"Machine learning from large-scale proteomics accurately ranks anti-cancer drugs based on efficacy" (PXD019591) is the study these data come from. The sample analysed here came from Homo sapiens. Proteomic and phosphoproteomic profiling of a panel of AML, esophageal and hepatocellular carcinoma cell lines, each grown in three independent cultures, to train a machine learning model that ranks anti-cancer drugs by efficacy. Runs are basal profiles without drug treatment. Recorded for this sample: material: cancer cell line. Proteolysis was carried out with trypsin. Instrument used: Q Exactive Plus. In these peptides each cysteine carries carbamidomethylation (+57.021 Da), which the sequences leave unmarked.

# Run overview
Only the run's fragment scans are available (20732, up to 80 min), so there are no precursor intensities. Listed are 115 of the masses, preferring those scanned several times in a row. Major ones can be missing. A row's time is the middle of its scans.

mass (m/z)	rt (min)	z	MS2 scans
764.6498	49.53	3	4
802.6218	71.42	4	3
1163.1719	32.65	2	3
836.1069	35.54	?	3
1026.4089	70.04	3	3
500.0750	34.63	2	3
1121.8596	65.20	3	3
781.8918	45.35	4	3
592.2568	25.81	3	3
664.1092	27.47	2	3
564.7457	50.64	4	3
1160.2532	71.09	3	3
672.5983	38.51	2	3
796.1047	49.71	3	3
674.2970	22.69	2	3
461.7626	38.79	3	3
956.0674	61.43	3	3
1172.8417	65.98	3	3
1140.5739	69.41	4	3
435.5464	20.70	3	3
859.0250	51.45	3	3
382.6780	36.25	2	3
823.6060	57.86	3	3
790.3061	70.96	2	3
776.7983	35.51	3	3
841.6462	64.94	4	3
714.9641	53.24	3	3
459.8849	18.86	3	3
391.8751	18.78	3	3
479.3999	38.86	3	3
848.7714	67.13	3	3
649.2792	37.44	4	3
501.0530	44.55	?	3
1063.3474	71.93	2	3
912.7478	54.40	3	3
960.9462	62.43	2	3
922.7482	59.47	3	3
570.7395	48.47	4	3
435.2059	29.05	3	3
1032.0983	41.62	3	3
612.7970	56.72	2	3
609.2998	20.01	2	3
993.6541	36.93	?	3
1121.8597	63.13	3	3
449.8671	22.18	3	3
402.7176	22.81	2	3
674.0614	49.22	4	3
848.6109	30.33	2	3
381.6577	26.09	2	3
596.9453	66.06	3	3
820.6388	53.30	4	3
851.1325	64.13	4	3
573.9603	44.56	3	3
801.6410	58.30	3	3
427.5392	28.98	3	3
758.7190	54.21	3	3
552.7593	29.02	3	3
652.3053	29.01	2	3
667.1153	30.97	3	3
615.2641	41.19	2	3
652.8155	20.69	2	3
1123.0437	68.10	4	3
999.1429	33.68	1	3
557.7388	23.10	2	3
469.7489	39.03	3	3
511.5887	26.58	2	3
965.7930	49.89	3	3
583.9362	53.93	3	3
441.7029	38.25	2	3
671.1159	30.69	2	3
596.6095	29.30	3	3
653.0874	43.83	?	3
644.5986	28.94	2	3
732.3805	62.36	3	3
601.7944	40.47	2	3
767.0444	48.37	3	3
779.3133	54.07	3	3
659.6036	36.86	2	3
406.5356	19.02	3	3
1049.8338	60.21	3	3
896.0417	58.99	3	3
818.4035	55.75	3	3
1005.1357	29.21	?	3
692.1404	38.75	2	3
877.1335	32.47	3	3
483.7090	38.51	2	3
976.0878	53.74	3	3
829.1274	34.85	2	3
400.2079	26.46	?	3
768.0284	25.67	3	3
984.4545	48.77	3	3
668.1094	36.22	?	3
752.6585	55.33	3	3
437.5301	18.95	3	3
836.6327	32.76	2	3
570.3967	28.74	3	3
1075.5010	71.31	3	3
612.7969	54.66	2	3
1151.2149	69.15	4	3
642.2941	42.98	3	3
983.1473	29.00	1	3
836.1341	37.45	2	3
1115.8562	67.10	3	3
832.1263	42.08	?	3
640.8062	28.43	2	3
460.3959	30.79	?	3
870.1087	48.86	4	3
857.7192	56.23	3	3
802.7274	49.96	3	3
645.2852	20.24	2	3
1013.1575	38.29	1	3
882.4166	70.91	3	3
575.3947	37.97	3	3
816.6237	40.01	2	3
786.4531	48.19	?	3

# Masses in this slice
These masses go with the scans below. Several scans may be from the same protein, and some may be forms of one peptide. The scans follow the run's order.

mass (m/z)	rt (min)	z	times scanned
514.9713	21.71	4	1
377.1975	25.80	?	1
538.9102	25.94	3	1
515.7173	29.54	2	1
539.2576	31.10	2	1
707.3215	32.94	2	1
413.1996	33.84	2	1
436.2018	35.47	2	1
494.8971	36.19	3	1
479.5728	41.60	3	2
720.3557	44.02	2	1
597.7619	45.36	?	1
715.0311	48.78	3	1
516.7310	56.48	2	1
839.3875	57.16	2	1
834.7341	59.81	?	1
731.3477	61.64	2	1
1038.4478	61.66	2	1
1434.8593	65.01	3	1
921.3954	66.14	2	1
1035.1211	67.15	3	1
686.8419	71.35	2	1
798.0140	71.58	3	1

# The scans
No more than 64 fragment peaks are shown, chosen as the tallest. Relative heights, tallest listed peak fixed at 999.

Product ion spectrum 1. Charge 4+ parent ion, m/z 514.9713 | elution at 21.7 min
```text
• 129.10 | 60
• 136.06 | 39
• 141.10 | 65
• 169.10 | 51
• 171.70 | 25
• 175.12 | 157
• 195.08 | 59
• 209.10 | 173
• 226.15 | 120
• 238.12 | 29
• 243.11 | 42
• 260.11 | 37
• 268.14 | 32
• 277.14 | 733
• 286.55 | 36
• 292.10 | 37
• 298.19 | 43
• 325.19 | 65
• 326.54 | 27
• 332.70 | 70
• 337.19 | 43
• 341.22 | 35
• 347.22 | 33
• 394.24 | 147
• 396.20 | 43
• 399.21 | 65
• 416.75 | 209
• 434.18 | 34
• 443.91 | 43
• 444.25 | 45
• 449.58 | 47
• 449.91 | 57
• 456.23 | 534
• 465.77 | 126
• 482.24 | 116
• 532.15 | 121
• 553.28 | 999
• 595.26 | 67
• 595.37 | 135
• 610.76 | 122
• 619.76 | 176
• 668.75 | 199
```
What each peak is: 175.12 [y1 +R], 399.21 [y3 +SH], 456.23 [y4 +G], 553.28 [y5 +P], 277.14 [y5²⁺], 209.10 [b2 +HA], 668.75 [b12²⁺], 532.15 [b5-H2O], 619.76 [b12-H3PO4²⁺], 268.14 [a3], 141.10 [internal PA-CO], 169.10 [internal PA], 226.15 [internal PK], 337.19 [internal PAPA], 394.24 [internal PKPA]
Top candidate: HASSS[Phospho]PES[Phospho]PKPAPAPGSHR
How sure: very weak
Other contenders: HAS[Phospho]SS[Phospho]PESPKPAPAPGSHR (very weak); HASS[Phospho]S[Phospho]PESPKPAPAPGSHR (very weak); HAS[Phospho]SSPES[Phospho]PKPAPAPGSHR (very weak)
From: Serine/arginine repetitive matrix protein 2 (SRRM2, Q9UQ35), if the peptide is right

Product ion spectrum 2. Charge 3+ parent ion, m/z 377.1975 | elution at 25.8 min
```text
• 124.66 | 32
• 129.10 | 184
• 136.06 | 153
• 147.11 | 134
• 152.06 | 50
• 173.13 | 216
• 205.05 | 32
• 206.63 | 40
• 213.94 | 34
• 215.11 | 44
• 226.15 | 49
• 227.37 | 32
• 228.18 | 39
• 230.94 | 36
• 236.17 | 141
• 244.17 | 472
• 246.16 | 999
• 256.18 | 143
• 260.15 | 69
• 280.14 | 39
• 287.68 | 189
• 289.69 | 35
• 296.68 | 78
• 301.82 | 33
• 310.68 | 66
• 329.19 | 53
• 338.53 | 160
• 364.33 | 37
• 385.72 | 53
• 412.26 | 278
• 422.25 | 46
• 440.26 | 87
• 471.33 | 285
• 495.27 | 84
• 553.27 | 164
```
What each peak is: 147.11 [y1 +K], 244.17 [y2 +P], 412.26 [y4 +PA], 206.63 [y4²⁺], 256.18 [b2 +RV], 440.26 [b4 +PS], 129.10 [y1-H2O], 226.15 [y2-H2O], 422.25 [b4-H2O], 260.15 [b5-H2O²⁺], 310.68 [b6-H3PO4²⁺], 228.18 [a2]
Top candidate: RVPSPT[Phospho]PAPK
How sure: strong
Other contenders: RVPS[Phospho]PTPAPK (very weak)
From: Serine/arginine repetitive matrix protein 2 (SRRM2, Q9UQ35)

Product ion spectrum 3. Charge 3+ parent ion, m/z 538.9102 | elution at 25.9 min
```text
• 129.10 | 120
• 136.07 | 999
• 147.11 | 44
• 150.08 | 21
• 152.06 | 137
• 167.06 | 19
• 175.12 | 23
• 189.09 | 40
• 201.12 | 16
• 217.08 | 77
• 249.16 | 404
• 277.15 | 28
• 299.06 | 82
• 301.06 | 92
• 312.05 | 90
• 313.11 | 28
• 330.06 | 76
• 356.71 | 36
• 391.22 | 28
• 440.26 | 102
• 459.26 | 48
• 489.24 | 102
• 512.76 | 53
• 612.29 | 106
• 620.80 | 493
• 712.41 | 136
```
What each peak is: 147.11 [y1 +K], 459.26 [y4 +PSQ], 712.41 [y6 +PR], 356.71 [y6²⁺], 277.15 [b2 +YI], 129.10 [y1-H2O], 391.22 [y7-H3PO4²⁺], 512.76 [y9-H3PO4²⁺], 620.80 [y11-H3PO4²⁺], 249.16 [a2]
Top candidate: YISENES[Phospho]PRPSQK
How sure: very strong
From: Ubiquitin carboxyl-terminal hydrolase 1 (USP1, O94782)

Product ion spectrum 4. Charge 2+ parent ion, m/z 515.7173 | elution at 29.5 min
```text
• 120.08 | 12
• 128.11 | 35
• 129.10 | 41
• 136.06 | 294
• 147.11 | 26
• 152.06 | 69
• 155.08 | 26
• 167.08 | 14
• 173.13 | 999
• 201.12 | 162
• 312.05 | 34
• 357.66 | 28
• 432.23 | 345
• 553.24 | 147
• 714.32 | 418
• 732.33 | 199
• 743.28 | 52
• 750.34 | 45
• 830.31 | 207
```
What each peak is: 147.11 [y1 +K], 432.23 [y4 +PGM], 743.28 [y7 +GSS[Phospho]], 830.31 [y8 +S], 201.12 [b2 +SL], 129.10 [y1-H2O], 732.33 [y8-H3PO4], 173.13 [a2], 155.08 [internal PG]
Top candidate: SLSGSS[Phospho]PGMK
How sure: moderate
Other contenders: SLSGS[Phospho]SPGMK (very weak)
From: Serine/arginine repetitive matrix protein 2 (SRRM2, Q9UQ35)

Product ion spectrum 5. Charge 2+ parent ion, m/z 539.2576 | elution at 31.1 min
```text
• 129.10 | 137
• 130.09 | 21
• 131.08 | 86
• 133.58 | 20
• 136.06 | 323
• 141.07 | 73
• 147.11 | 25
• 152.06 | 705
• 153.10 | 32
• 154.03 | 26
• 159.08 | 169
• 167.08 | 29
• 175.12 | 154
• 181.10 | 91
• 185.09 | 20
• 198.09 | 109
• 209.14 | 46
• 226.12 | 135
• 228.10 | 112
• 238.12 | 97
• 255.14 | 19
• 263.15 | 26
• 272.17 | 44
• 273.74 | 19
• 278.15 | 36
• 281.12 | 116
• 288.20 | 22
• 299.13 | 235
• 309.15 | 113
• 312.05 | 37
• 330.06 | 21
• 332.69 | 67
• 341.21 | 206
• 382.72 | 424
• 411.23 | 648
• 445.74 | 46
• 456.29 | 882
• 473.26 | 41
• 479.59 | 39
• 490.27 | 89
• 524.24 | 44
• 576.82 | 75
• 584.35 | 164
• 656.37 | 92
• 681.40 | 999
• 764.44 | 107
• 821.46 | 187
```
What each peak is: 175.12 [y1 +R], 288.20 [y2 +L], 456.29 [y4 +PA], 584.35 [y5 +Q], 681.40 [y6 +P], 341.21 [y6²⁺], 159.08 [b2 +AS], 332.69 [y6-NH3²⁺], 764.44 [y7-H3PO4], 382.72 [y7-H3PO4²⁺], 821.46 [y8-H3PO4], 411.23 [y8-H3PO4²⁺], 141.07 [b2-H2O], 198.09 [b3-H2O], 299.13 [b4-H3PO4], 524.24 [b6-H3PO4], 131.08 [a2], 490.27 [p-H3PO4²⁺], 226.12 [internal PQ]
Top candidate: ASGT[Phospho]PQPALR
How sure: very strong
From: Pleckstrin homology-like domain family B member 2 (PHLDB2, Q86SQ0)

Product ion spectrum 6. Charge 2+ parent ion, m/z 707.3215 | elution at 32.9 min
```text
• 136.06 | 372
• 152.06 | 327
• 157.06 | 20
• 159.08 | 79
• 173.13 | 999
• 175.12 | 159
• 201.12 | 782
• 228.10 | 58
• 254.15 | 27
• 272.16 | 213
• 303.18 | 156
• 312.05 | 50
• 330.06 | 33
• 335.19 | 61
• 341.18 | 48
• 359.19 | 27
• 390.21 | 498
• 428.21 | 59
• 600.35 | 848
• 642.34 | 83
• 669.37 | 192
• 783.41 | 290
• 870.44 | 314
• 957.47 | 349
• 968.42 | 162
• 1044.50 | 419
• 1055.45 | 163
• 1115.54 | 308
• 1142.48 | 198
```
What each peak is: 175.12 [y1 +R], 303.18 [y2 +Q], 390.21 [y3 +S], 600.35 [y5 +PI], 968.42 [y8 +SNS[Phospho]], 1055.45 [y9 +S], 1142.48 [y10 +S], 201.12 [b2 +SL], 272.16 [b3 +A], 359.19 [b4 +S], 669.37 [y6-H3PO4], 335.19 [y6-H3PO4²⁺], 783.41 [y7-H3PO4], 870.44 [y8-H3PO4], 957.47 [y9-H3PO4], 1044.50 [y10-H3PO4], 1115.54 [y11-H3PO4], 254.15 [b3-H2O], 341.18 [b4-H2O], 428.21 [b5-H2O], 173.13 [a2], 159.08 [internal AS]
Top candidate: SLASSSNS[Phospho]PISQR
How sure: very strong
From: Oxysterol-binding protein-related protein 11 (OSBPL11, Q9BXB4)

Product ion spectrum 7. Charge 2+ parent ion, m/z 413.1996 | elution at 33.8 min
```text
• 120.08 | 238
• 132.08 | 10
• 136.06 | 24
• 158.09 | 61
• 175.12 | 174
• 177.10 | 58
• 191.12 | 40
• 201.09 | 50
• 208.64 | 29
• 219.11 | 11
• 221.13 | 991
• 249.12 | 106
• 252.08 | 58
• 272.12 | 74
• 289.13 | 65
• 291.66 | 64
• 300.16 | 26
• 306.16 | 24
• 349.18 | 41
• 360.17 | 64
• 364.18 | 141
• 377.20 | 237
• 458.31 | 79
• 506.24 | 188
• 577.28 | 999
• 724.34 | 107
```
What each peak is: 175.12 [y1 +R], 306.16 [y2 +M], 377.20 [y3 +A], 506.24 [y4 +Q[Deamidated]], 577.28 [y5 +A], 724.34 [y6 +F], 249.12 [b2 +TF], 158.09 [y1-NH3], 289.13 [y2-NH3], 360.17 [y3-NH3], 221.13 [a2], 191.12 [internal FA-CO], 201.09 [internal AQ[Deamidated]], 219.11 [internal FA], 272.12 [internal AQ[Deamidated]A], 120.08 [immonium F]
Top candidate: TFAQ[Deamidated]AMR
How sure: very strong
From: Protein spire homolog 2 (SPIRE2, Q8WWL2)

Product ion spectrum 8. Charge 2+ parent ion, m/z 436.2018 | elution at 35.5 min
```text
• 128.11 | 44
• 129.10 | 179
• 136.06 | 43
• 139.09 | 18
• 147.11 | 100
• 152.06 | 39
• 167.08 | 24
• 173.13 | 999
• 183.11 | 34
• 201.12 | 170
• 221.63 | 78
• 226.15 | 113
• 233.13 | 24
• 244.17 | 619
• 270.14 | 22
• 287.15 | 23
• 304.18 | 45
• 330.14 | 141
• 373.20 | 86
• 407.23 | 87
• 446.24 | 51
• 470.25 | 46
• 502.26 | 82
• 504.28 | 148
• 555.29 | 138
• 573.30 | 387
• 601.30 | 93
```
What each peak is: 147.11 [y1 +K], 244.17 [y2 +P], 407.23 [y3 +Y], 504.28 [y4 +P], 201.12 [b2 +SI], 129.10 [y1-H2O], 226.15 [y2-H2O], 573.30 [y5-H3PO4], 287.15 [y5-H3PO4²⁺], 183.11 [b2-H2O], 270.14 [b3-H3PO4], 173.13 [a2]
Top candidate: SIS[Phospho]PYPK
How sure: strong
From: Serine/arginine repetitive matrix protein 2 (SRRM2, Q9UQ35) (or a close relative)

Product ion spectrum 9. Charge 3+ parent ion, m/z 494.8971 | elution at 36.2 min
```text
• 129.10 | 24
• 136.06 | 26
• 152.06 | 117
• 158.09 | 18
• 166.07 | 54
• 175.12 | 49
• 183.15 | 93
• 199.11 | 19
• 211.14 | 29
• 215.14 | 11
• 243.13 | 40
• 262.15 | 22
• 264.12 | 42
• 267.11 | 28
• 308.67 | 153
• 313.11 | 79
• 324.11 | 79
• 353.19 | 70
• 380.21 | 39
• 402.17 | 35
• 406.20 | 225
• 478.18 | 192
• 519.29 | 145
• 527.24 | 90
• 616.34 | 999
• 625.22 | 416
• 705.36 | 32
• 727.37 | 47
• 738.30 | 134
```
What each peak is: 175.12 [y1 +R], 262.15 [y2 +S], 406.20 [y4 +GS], 519.29 [y5 +L], 616.34 [y6 +P], 308.67 [y6²⁺], 324.11 [b2 +RS[Phospho]], 478.18 [b4 +PG], 625.22 [b5 +M[Oxidation]], 313.11 [b5²⁺], 738.30 [b6 +L], 158.09 [y1-NH3], 727.37 [y7-H2O], 380.21 [b4-H3PO4], 527.24 [b5-H3PO4], 264.12 [b5-H3PO4²⁺], 183.15 [internal PL-CO], 211.14 [internal PL], 215.14 [internal LE-CO], 243.13 [internal LE]
Top candidate: RS[Phospho]PGM[Oxidation]LEPLGSSR
How sure: very strong
From: Serine/arginine repetitive matrix protein 2 (SRRM2, Q9UQ35)

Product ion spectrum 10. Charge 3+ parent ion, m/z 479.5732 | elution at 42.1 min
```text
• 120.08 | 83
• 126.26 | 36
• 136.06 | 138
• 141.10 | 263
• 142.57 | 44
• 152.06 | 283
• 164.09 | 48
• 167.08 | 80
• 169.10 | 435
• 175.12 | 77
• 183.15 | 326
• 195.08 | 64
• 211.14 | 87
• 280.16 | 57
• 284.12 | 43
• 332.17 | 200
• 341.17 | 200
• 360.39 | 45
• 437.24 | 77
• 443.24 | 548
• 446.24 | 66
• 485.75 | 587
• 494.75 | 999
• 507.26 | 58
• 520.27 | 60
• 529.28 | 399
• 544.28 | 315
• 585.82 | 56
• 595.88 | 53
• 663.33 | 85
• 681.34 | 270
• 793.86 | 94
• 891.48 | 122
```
What each peak is: 175.12 [y1 +R], 443.24 [y4 +PGN], 544.28 [y5 +T], 681.34 [y6 +H], 341.17 [y6²⁺], 891.48 [y8 +PL], 446.24 [y8²⁺], 169.10 [b2 +AP], 663.33 [y6-H2O], 332.17 [y6-H2O²⁺], 529.28 [y10-H3PO4²⁺], 585.82 [y11-H3PO4²⁺], 141.10 [a2], 183.15 [internal PL-CO], 211.14 [internal PL]
Top candidate: APLPS[Phospho]PLHTPGNR
How sure: very strong
From: Uncharacterized protein C8orf58 (C8orf58, Q8NAV2)

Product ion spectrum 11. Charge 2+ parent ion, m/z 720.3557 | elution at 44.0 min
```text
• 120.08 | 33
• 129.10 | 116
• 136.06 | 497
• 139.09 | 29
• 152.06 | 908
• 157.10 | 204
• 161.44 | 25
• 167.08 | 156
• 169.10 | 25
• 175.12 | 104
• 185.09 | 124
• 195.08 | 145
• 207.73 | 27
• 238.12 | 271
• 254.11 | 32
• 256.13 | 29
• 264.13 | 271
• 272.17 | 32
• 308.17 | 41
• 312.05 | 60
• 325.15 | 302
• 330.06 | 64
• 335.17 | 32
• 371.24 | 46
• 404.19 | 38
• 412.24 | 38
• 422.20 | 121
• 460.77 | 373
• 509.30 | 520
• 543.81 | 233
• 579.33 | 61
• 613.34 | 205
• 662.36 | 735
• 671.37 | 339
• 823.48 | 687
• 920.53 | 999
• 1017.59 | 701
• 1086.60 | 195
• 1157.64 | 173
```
What each peak is: 175.12 [y1 +R], 371.24 [y3 +PV], 613.34 [y7], 823.48 [y9 +PL], 412.24 [y9²⁺], 920.53 [y10 +P], 460.77 [y10²⁺], 1017.59 [y11 +P], 509.30 [y11²⁺], 185.09 [b2 +SP], 256.13 [b3 +A], 1086.60 [y12-H3PO4], 543.81 [y12-H3PO4²⁺], 1157.64 [y13-H3PO4], 579.33 [y13-H3PO4²⁺], 167.08 [b2-H2O], 238.12 [b3-H2O], 325.15 [b4-H3PO4], 422.20 [b5-H3PO4], 157.10 [a2], 671.37 [p-H3PO4²⁺], 169.10 [internal PA]
Top candidate: SPAS[Phospho]PPPLGGGAPVR
How sure: very strong
From: Protein scribble homolog (SCRIB, Q14160)

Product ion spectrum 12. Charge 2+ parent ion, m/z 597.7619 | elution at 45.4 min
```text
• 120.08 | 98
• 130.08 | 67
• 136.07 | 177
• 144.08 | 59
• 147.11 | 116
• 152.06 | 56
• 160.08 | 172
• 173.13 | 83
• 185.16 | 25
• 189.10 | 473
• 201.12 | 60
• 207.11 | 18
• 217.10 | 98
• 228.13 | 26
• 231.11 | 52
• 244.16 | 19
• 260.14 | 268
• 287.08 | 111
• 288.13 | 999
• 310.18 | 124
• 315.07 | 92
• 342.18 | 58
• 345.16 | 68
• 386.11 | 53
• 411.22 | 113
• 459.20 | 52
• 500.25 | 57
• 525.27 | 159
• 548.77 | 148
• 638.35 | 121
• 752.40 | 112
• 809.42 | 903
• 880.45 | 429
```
What each peak is: 147.11 [y1 +K], 310.18 [y2 +Y], 411.22 [y3 +T], 525.27 [y4 +N], 638.35 [y5 +L], 752.40 [y6 +N], 809.42 [y7 +G], 880.45 [y8 +A], 315.07 [b2 +S[Phospho]F], 386.11 [b3 +A], 217.10 [b2-H3PO4], 288.13 [b3-H3PO4], 345.16 [b4-H3PO4], 459.20 [b5-H3PO4], 287.08 [a2], 548.77 [p-H3PO4²⁺], 228.13 [internal NL], 342.18 [internal NLN], 120.08 [immonium F]
Top candidate: S[Phospho]FAGNLNTYK
How sure: very strong
From: ATP-dependent 6-phosphofructokinase, platelet type (PFKP, Q01813)

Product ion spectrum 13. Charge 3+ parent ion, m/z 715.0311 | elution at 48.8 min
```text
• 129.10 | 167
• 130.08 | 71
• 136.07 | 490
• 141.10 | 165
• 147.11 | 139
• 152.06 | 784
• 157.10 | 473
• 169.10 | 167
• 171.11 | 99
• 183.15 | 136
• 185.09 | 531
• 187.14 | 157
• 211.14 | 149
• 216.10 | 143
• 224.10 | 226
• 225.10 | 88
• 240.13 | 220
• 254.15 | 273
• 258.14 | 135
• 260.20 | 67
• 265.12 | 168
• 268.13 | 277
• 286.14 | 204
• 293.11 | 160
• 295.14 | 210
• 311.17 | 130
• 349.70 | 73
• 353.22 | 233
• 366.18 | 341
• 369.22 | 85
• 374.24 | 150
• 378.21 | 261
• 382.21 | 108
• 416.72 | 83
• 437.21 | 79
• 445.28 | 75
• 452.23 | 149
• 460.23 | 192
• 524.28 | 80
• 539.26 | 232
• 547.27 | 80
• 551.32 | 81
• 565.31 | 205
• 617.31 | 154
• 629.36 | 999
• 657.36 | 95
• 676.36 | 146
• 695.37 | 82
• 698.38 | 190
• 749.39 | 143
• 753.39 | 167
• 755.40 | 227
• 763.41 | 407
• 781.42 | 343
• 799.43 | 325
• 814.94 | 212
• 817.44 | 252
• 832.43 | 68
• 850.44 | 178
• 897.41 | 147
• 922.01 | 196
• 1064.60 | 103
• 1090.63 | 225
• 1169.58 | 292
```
What each peak is: 147.11 [y1 +K], 260.20 [y2 +L], 374.24 [y3 +N], 445.28 [y4 +A], 629.36 [y6 +PS], 897.41 [y8 +TS[Phospho]], 185.09 [b2 +SP], 286.14 [b3 +T], 850.44 [b8], 129.10 [y1-H2O], 698.38 [y7-H3PO4], 349.70 [y7-H3PO4²⁺], 799.43 [y8-H3PO4], 268.13 [b3-H2O], 695.37 [b7-H2O], 832.43 [b8-H2O], 416.72 [b8-H2O²⁺], 460.23 [b9-H2O²⁺], 565.31 [b11-H2O²⁺], 157.10 [a2], 258.14 [a3], 452.23 [internal SQVH]
Top candidate: SPTLSQVHSPLVTS[Phospho]PSANLK
How sure: strong
Other contenders: SPTLSQVHS[Phospho]PLVTSPSANLK (very weak)
From: B-cell CLL/lymphoma 9-like protein (BCL9L, Q86UU0)

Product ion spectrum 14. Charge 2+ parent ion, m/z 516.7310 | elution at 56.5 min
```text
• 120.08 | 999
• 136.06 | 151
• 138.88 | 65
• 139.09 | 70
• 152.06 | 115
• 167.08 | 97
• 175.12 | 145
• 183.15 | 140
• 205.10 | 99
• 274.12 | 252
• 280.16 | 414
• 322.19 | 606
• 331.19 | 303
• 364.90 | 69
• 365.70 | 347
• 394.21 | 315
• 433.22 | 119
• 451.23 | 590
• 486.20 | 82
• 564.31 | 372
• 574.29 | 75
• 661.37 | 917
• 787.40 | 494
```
What each peak is: 175.12 [y1 +R], 322.19 [y2 +F], 451.23 [y3 +E], 564.31 [y4 +L], 661.37 [y5 +P], 331.19 [y5²⁺], 205.10 [b2 +FG], 433.22 [y3-H2O], 365.70 [y6-H3PO4²⁺], 787.40 [y7-H3PO4], 394.21 [y7-H3PO4²⁺], 274.12 [b3-H3PO4], 120.08 [immonium F]
Top candidate: FGS[Phospho]PLEFR
How sure: very strong
From: Serine/arginine repetitive matrix protein 2 (SRRM2, Q9UQ35)

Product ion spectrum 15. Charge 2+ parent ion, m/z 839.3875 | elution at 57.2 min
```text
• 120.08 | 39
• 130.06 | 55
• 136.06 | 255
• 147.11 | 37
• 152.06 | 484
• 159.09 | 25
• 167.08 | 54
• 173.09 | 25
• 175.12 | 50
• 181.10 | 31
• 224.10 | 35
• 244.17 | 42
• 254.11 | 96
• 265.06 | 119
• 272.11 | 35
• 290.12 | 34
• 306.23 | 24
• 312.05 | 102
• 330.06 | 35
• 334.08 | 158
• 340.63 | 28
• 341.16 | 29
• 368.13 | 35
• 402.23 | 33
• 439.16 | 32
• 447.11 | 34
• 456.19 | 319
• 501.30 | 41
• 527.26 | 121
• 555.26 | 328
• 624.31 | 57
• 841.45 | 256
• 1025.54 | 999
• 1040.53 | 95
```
What each peak is: 147.11 [y1 +K], 244.17 [y2 +P], 402.23 [y4 +AS], 501.30 [y5 +V], 841.45 [y8 +PGW], 1025.54 [y10 +PS], 265.06 [b2 +S[Phospho]P], 167.08 [b2-H3PO4], 254.11 [b3-H3PO4], 334.08 [b3-H2O], 456.19 [b5-H3PO4], 555.26 [b6-H3PO4], 272.11 [internal SMA-H2O], 290.12 [internal SMA], 341.16 [internal PGW], 624.31 [internal PSPGWV], 159.09 [immonium W]
Top candidate: S[Phospho]PSMAVPSPGWVASPK
How sure: very strong
From: B-cell CLL/lymphoma 9-like protein (BCL9L, Q86UU0)

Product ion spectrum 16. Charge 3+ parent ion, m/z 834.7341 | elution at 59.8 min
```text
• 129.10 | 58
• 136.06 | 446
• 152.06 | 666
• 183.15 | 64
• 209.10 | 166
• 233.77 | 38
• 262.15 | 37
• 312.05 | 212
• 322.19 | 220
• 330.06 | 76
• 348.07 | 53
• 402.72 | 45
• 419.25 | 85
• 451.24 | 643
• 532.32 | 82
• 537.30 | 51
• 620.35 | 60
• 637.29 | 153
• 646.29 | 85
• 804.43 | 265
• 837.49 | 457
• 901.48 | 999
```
What each peak is: 620.35 [y6], 901.48 [y9 +PPS], 451.24 [y9²⁺], 209.10 [b2 +AH], 322.19 [b3 +L], 532.32 [b5 +PL], 402.72 [b8²⁺ +GQS], 129.10 [y1-H2O], 419.25 [y9-CH4SO²⁺], 646.29 [b13-H3PO4²⁺]
Top candidate: AHLPLGQSNSCGS[Phospho]VLPPSLAAM[Oxidation]AK
How sure: very weak
Other contenders: AHLPLGQS[Phospho]NSCGSVLPPSLAAM[Oxidation]AK (very weak); AHLPLGQSNS[Phospho]CGSVLPPSLAAM[Oxidation]AK (very weak)
From: Pleckstrin homology-like domain family B member 2 (PHLDB2, Q86SQ0)

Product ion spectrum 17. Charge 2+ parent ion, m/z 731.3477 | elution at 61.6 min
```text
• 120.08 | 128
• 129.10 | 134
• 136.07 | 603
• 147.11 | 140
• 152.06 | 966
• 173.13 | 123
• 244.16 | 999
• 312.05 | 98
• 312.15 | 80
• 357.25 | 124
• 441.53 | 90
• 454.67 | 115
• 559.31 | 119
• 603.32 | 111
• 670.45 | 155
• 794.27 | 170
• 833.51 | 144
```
What each peak is: 147.11 [y1 +K], 244.16 [y2 +P], 357.25 [y3 +L], 670.45 [y6 +LSI], 833.51 [y7 +Y], 129.10 [y1-H2O], 603.32 [y11-H3PO4²⁺]
Top candidate: ASSES[Phospho]SYLSILPK
How sure: weak
Other contenders: ASS[Phospho]ESSYLSILPK (very weak); ASSESS[Phospho]YLSILPK (very weak); AS[Phospho]SESSYLSILPK (very weak)
From: Pleckstrin homology-like domain family B member 2 (PHLDB2, Q86SQ0)

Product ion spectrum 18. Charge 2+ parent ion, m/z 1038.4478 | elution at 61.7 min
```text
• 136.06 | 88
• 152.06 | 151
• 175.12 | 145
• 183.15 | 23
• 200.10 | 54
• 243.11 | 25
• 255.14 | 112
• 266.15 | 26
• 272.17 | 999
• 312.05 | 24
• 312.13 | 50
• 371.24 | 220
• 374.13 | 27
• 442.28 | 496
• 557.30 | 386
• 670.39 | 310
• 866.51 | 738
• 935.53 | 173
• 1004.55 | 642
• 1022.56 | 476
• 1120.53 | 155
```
What each peak is: 175.12 [y1 +R], 272.17 [y2 +P], 371.24 [y3 +V], 442.28 [y4 +A], 557.30 [y5 +D], 670.39 [y6 +L], 866.51 [y8 +PV], 1120.53 [y10 +SS[Phospho]], 255.14 [y2-NH3], 935.53 [y9-H3PO4], 1022.56 [y10-H3PO4], 243.11 [internal NQ]
Top candidate: AGMS[Phospho]SNQSISS[Phospho]PVLDAVPR
How sure: weak
Other contenders: AGMSS[Phospho]NQSISS[Phospho]PVLDAVPR (very weak); AGMSSNQS[Phospho]ISS[Phospho]PVLDAVPR (very weak)
From: Serine/arginine repetitive matrix protein 2 (SRRM2, Q9UQ35)

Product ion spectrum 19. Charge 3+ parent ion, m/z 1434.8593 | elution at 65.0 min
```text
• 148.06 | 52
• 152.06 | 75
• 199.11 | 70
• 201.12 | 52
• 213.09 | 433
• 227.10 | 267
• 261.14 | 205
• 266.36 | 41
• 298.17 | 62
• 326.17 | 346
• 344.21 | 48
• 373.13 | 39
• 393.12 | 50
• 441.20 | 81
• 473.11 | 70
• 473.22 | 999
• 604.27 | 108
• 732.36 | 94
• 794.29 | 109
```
What each peak is: 148.06 [y1 +E], 261.14 [y2 +L], 473.22 [y4 +PD], 604.27 [y5 +M], 732.36 [y6 +K], 199.11 [internal PE-CO], 213.09 [internal PD], 227.10 [internal PE], 326.17 [internal DLP], 441.20 [internal PEVD]
Top candidate: FSEM[Oxidation]MNNMGGDEDVDLPEVDGADDDSQDS[Phospho]DDEKMPDLE
How sure: very weak
Other contenders: FSEM[Oxidation]MNNMGGDEDVDLPEVDGADDDS[Phospho]QDSDDEKMPDLE (very weak); FS[Phospho]EM[Oxidation]MNNMGGDEDVDLPEVDGADDDSQDSDDEKMPDLE (very weak); FS[Phospho]EMM[Oxidation]NNMGGDEDVDLPEVDGADDDSQDSDDEKMPDLE (very weak)
From: Prostaglandin E synthase 3 (PTGES3, Q15185), if the peptide is right

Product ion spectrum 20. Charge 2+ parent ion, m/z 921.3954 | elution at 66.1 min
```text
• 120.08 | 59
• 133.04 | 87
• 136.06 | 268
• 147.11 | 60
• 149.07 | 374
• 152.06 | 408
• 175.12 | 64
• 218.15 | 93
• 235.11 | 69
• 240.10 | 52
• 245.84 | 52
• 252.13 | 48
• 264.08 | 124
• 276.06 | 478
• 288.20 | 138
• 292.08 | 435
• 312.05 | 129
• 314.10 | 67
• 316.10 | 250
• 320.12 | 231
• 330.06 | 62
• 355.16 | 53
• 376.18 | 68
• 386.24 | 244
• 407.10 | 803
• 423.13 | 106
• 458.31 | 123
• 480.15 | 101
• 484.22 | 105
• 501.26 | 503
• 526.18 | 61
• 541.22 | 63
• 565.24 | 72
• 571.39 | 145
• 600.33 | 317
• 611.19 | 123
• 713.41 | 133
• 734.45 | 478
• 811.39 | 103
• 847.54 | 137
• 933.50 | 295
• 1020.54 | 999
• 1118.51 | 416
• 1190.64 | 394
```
What each peak is: 147.11 [y1 +K], 218.15 [y2 +A], 484.22 [y4 +S[Phospho]V], 811.39 [y7 +LVD], 1118.51 [y10 +SGY], 292.08 [b2 +MC], 407.10 [b3 +D], 611.19 [b5 +FG], 386.24 [y4-H3PO4], 501.26 [y5-H3PO4], 600.33 [y6-H3PO4], 713.41 [y7-H3PO4], 933.50 [y9-H3PO4], 1020.54 [y10-H3PO4], 1190.64 [y12-H3PO4], 264.08 [a2], 276.06 [internal CD], 320.12 [internal DFG], 423.13 [internal CDF], 480.15 [internal CDFG], 120.08 [immonium F], 133.04 [immonium C(cam)]
Top candidate: MCDFGISGYLVDS[Phospho]VAK
How sure: very strong
From: Dual specificity mitogen-activated protein kinase kinase 6 (MAP2K6, P52564) (or a close relative)

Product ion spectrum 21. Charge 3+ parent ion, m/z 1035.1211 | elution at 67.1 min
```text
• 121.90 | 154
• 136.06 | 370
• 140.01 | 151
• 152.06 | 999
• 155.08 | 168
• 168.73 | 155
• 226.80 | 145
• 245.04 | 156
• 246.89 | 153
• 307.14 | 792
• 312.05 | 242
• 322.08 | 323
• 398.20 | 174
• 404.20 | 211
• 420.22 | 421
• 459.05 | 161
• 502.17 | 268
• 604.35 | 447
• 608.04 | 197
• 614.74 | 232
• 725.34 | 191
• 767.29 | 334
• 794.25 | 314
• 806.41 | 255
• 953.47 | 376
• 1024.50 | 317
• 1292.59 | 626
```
What each peak is: 307.14 [y2 +CK], 420.22 [y3 +L], 604.35 [y5 +AL], 806.41 [y7 +SD], 953.47 [y8 +F], 1024.50 [y9 +A], 1292.59 [y22²⁺], 155.08 [b2 +GP], 322.08 [b3 +S[Phospho]], 502.17 [b5-H2O]
Top candidate: GPS[Phospho]PTPEDVSMKEENLCQAFSDALLCK
How sure: strong
Other contenders: GPSPT[Phospho]PEDVSMKEENLCQAFSDALLCK (very weak)
From: G2/mitotic-specific cyclin-B2 (CCNB2, O95067)

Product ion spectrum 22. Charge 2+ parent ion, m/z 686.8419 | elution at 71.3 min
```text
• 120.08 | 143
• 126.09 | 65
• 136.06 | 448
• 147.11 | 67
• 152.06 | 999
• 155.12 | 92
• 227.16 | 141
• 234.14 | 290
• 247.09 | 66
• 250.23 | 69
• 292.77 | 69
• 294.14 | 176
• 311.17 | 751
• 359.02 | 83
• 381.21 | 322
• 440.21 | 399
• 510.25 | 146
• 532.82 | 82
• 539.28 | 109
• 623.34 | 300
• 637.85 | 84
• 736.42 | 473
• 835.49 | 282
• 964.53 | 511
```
What each peak is: 147.11 [y1 +K], 234.14 [y2 +S], 381.21 [y3 +F], 510.25 [y4 +E], 623.34 [y5 +L], 736.42 [y6 +L], 835.49 [y7 +V], 964.53 [y8 +E], 311.17 [b3-H3PO4], 440.21 [b4-H3PO4], 539.28 [b5-H3PO4], 637.85 [p-H3PO4²⁺], 120.08 [immonium F]
Top candidate: S[Phospho]LQEVLLEFSK
How sure: very strong
From: Pleckstrin homology domain-containing family M member 1 (PLEKHM1, Q9Y4G2)

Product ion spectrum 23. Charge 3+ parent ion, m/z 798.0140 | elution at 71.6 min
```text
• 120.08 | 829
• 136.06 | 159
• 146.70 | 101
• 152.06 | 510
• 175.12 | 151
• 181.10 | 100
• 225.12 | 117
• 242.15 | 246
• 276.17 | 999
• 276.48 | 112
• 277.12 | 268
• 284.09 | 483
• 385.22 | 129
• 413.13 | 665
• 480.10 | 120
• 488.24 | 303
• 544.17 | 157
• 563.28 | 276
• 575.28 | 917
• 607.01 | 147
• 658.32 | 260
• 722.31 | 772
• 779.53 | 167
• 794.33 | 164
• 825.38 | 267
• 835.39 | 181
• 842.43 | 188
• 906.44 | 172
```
What each peak is: 175.12 [y1 +R], 276.17 [y2 +T], 488.24 [y4 +PD], 575.28 [y5 +S], 722.31 [y6 +M[Oxidation]], 835.39 [y7 +L], 906.44 [y8 +A], 242.15 [b2 +LQ], 658.32 [y6-CH4SO], 842.43 [y8-CH4SO], 225.12 [b2-NH3], 277.12 [internal FE], 120.08 [immonium F]
Top candidate: LQLSDEES[Phospho]VFEEALM[Oxidation]SPDTR
How sure: weak
Other contenders: LQLS[Phospho]DEESVFEEALM[Oxidation]SPDTR (very weak)
From: Pleckstrin homology-like domain family B member 2 (PHLDB2, Q86SQ0)

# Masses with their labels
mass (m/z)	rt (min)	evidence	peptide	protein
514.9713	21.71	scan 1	HASSS[Phospho]PES[Phospho]PKPAPAPGSHR (only a guess)	SRRM2, if the peptide is right
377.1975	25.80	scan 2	RVPSPT[Phospho]PAPK (site uncertain)	SRRM2
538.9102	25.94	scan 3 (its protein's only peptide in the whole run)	YISENES[Phospho]PRPSQK	USP1 (rests on one peptide)
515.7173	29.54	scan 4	SLSGSS[Phospho]PGMK (site uncertain)	SRRM2
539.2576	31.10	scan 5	ASGT[Phospho]PQPALR	PHLDB2
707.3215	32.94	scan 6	SLASSSNS[Phospho]PISQR	OSBPL11
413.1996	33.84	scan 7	TFAQ[Deamidated]AMR	SPIRE2
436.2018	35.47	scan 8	SIS[Phospho]PYPK	SRRM2 (or a close relative)
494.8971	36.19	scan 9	RS[Phospho]PGM[Oxidation]LEPLGSSR	SRRM2
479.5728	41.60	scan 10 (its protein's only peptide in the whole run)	APLPS[Phospho]PLHTPGNR	C8orf58 (rests on one peptide)
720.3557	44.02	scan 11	SPAS[Phospho]PPPLGGGAPVR	SCRIB
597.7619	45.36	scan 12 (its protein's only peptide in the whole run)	S[Phospho]FAGNLNTYK	PFKP (rests on one peptide)
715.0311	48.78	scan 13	SPTLSQVHSPLVTS[Phospho]PSANLK (site uncertain)	BCL9L
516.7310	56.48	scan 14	FGS[Phospho]PLEFR	SRRM2
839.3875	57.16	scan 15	S[Phospho]PSMAVPSPGWVASPK	BCL9L
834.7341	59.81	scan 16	AHLPLGQSNSCGS[Phospho]VLPPSLAAM[Oxidation]AK (site uncertain)	PHLDB2
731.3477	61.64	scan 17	ASSES[Phospho]SYLSILPK (site uncertain)	PHLDB2
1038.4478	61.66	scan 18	AGMS[Phospho]SNQSISS[Phospho]PVLDAVPR (site uncertain)	SRRM2
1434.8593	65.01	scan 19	FSEM[Oxidation]MNNMGGDEDVDLPEVDGADDDSQDS[Phospho]DDEKMPDLE (only a guess)	PTGES3, if the peptide is right
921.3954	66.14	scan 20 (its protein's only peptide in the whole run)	MCDFGISGYLVDS[Phospho]VAK	MAP2K6 (or a close relative) (rests on one peptide)
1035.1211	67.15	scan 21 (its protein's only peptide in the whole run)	GPS[Phospho]PTPEDVSMKEENLCQAFSDALLCK (site uncertain)	CCNB2 (rests on one peptide)
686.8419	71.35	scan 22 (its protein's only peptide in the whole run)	S[Phospho]LQEVLLEFSK	PLEKHM1 (rests on one peptide)
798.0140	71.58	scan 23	LQLSDEES[Phospho]VFEEALM[Oxidation]SPDTR (site uncertain)	PHLDB2

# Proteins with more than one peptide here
- Scans 2, 4, 8, 9, 14 and 18: 6 peptides of Serine/arginine repetitive matrix protein 2 (SRRM2, Q9UQ35). These scans cover residues 992-998, 1327-1334, 1394-1412, 1458-1467, 2131-2143 and 2578-2587 of its 2752 residues. 1 of the peptides could also come from a close relative. Scan 1 may belong here too.
- Scans 5, 16, 17 and 23: 4 peptides of Pleckstrin homology-like domain family B member 2 (PHLDB2, Q86SQ0). These scans cover residues 401-410, 486-505, 561-573 and 925-948 of its 1253 residues.
- Scans 13 and 15: 2 peptides of B-cell CLL/lymphoma 9-like protein (BCL9L, Q86UU0). These scans cover residues 934-953 and 997-1012 of its 1499 residues.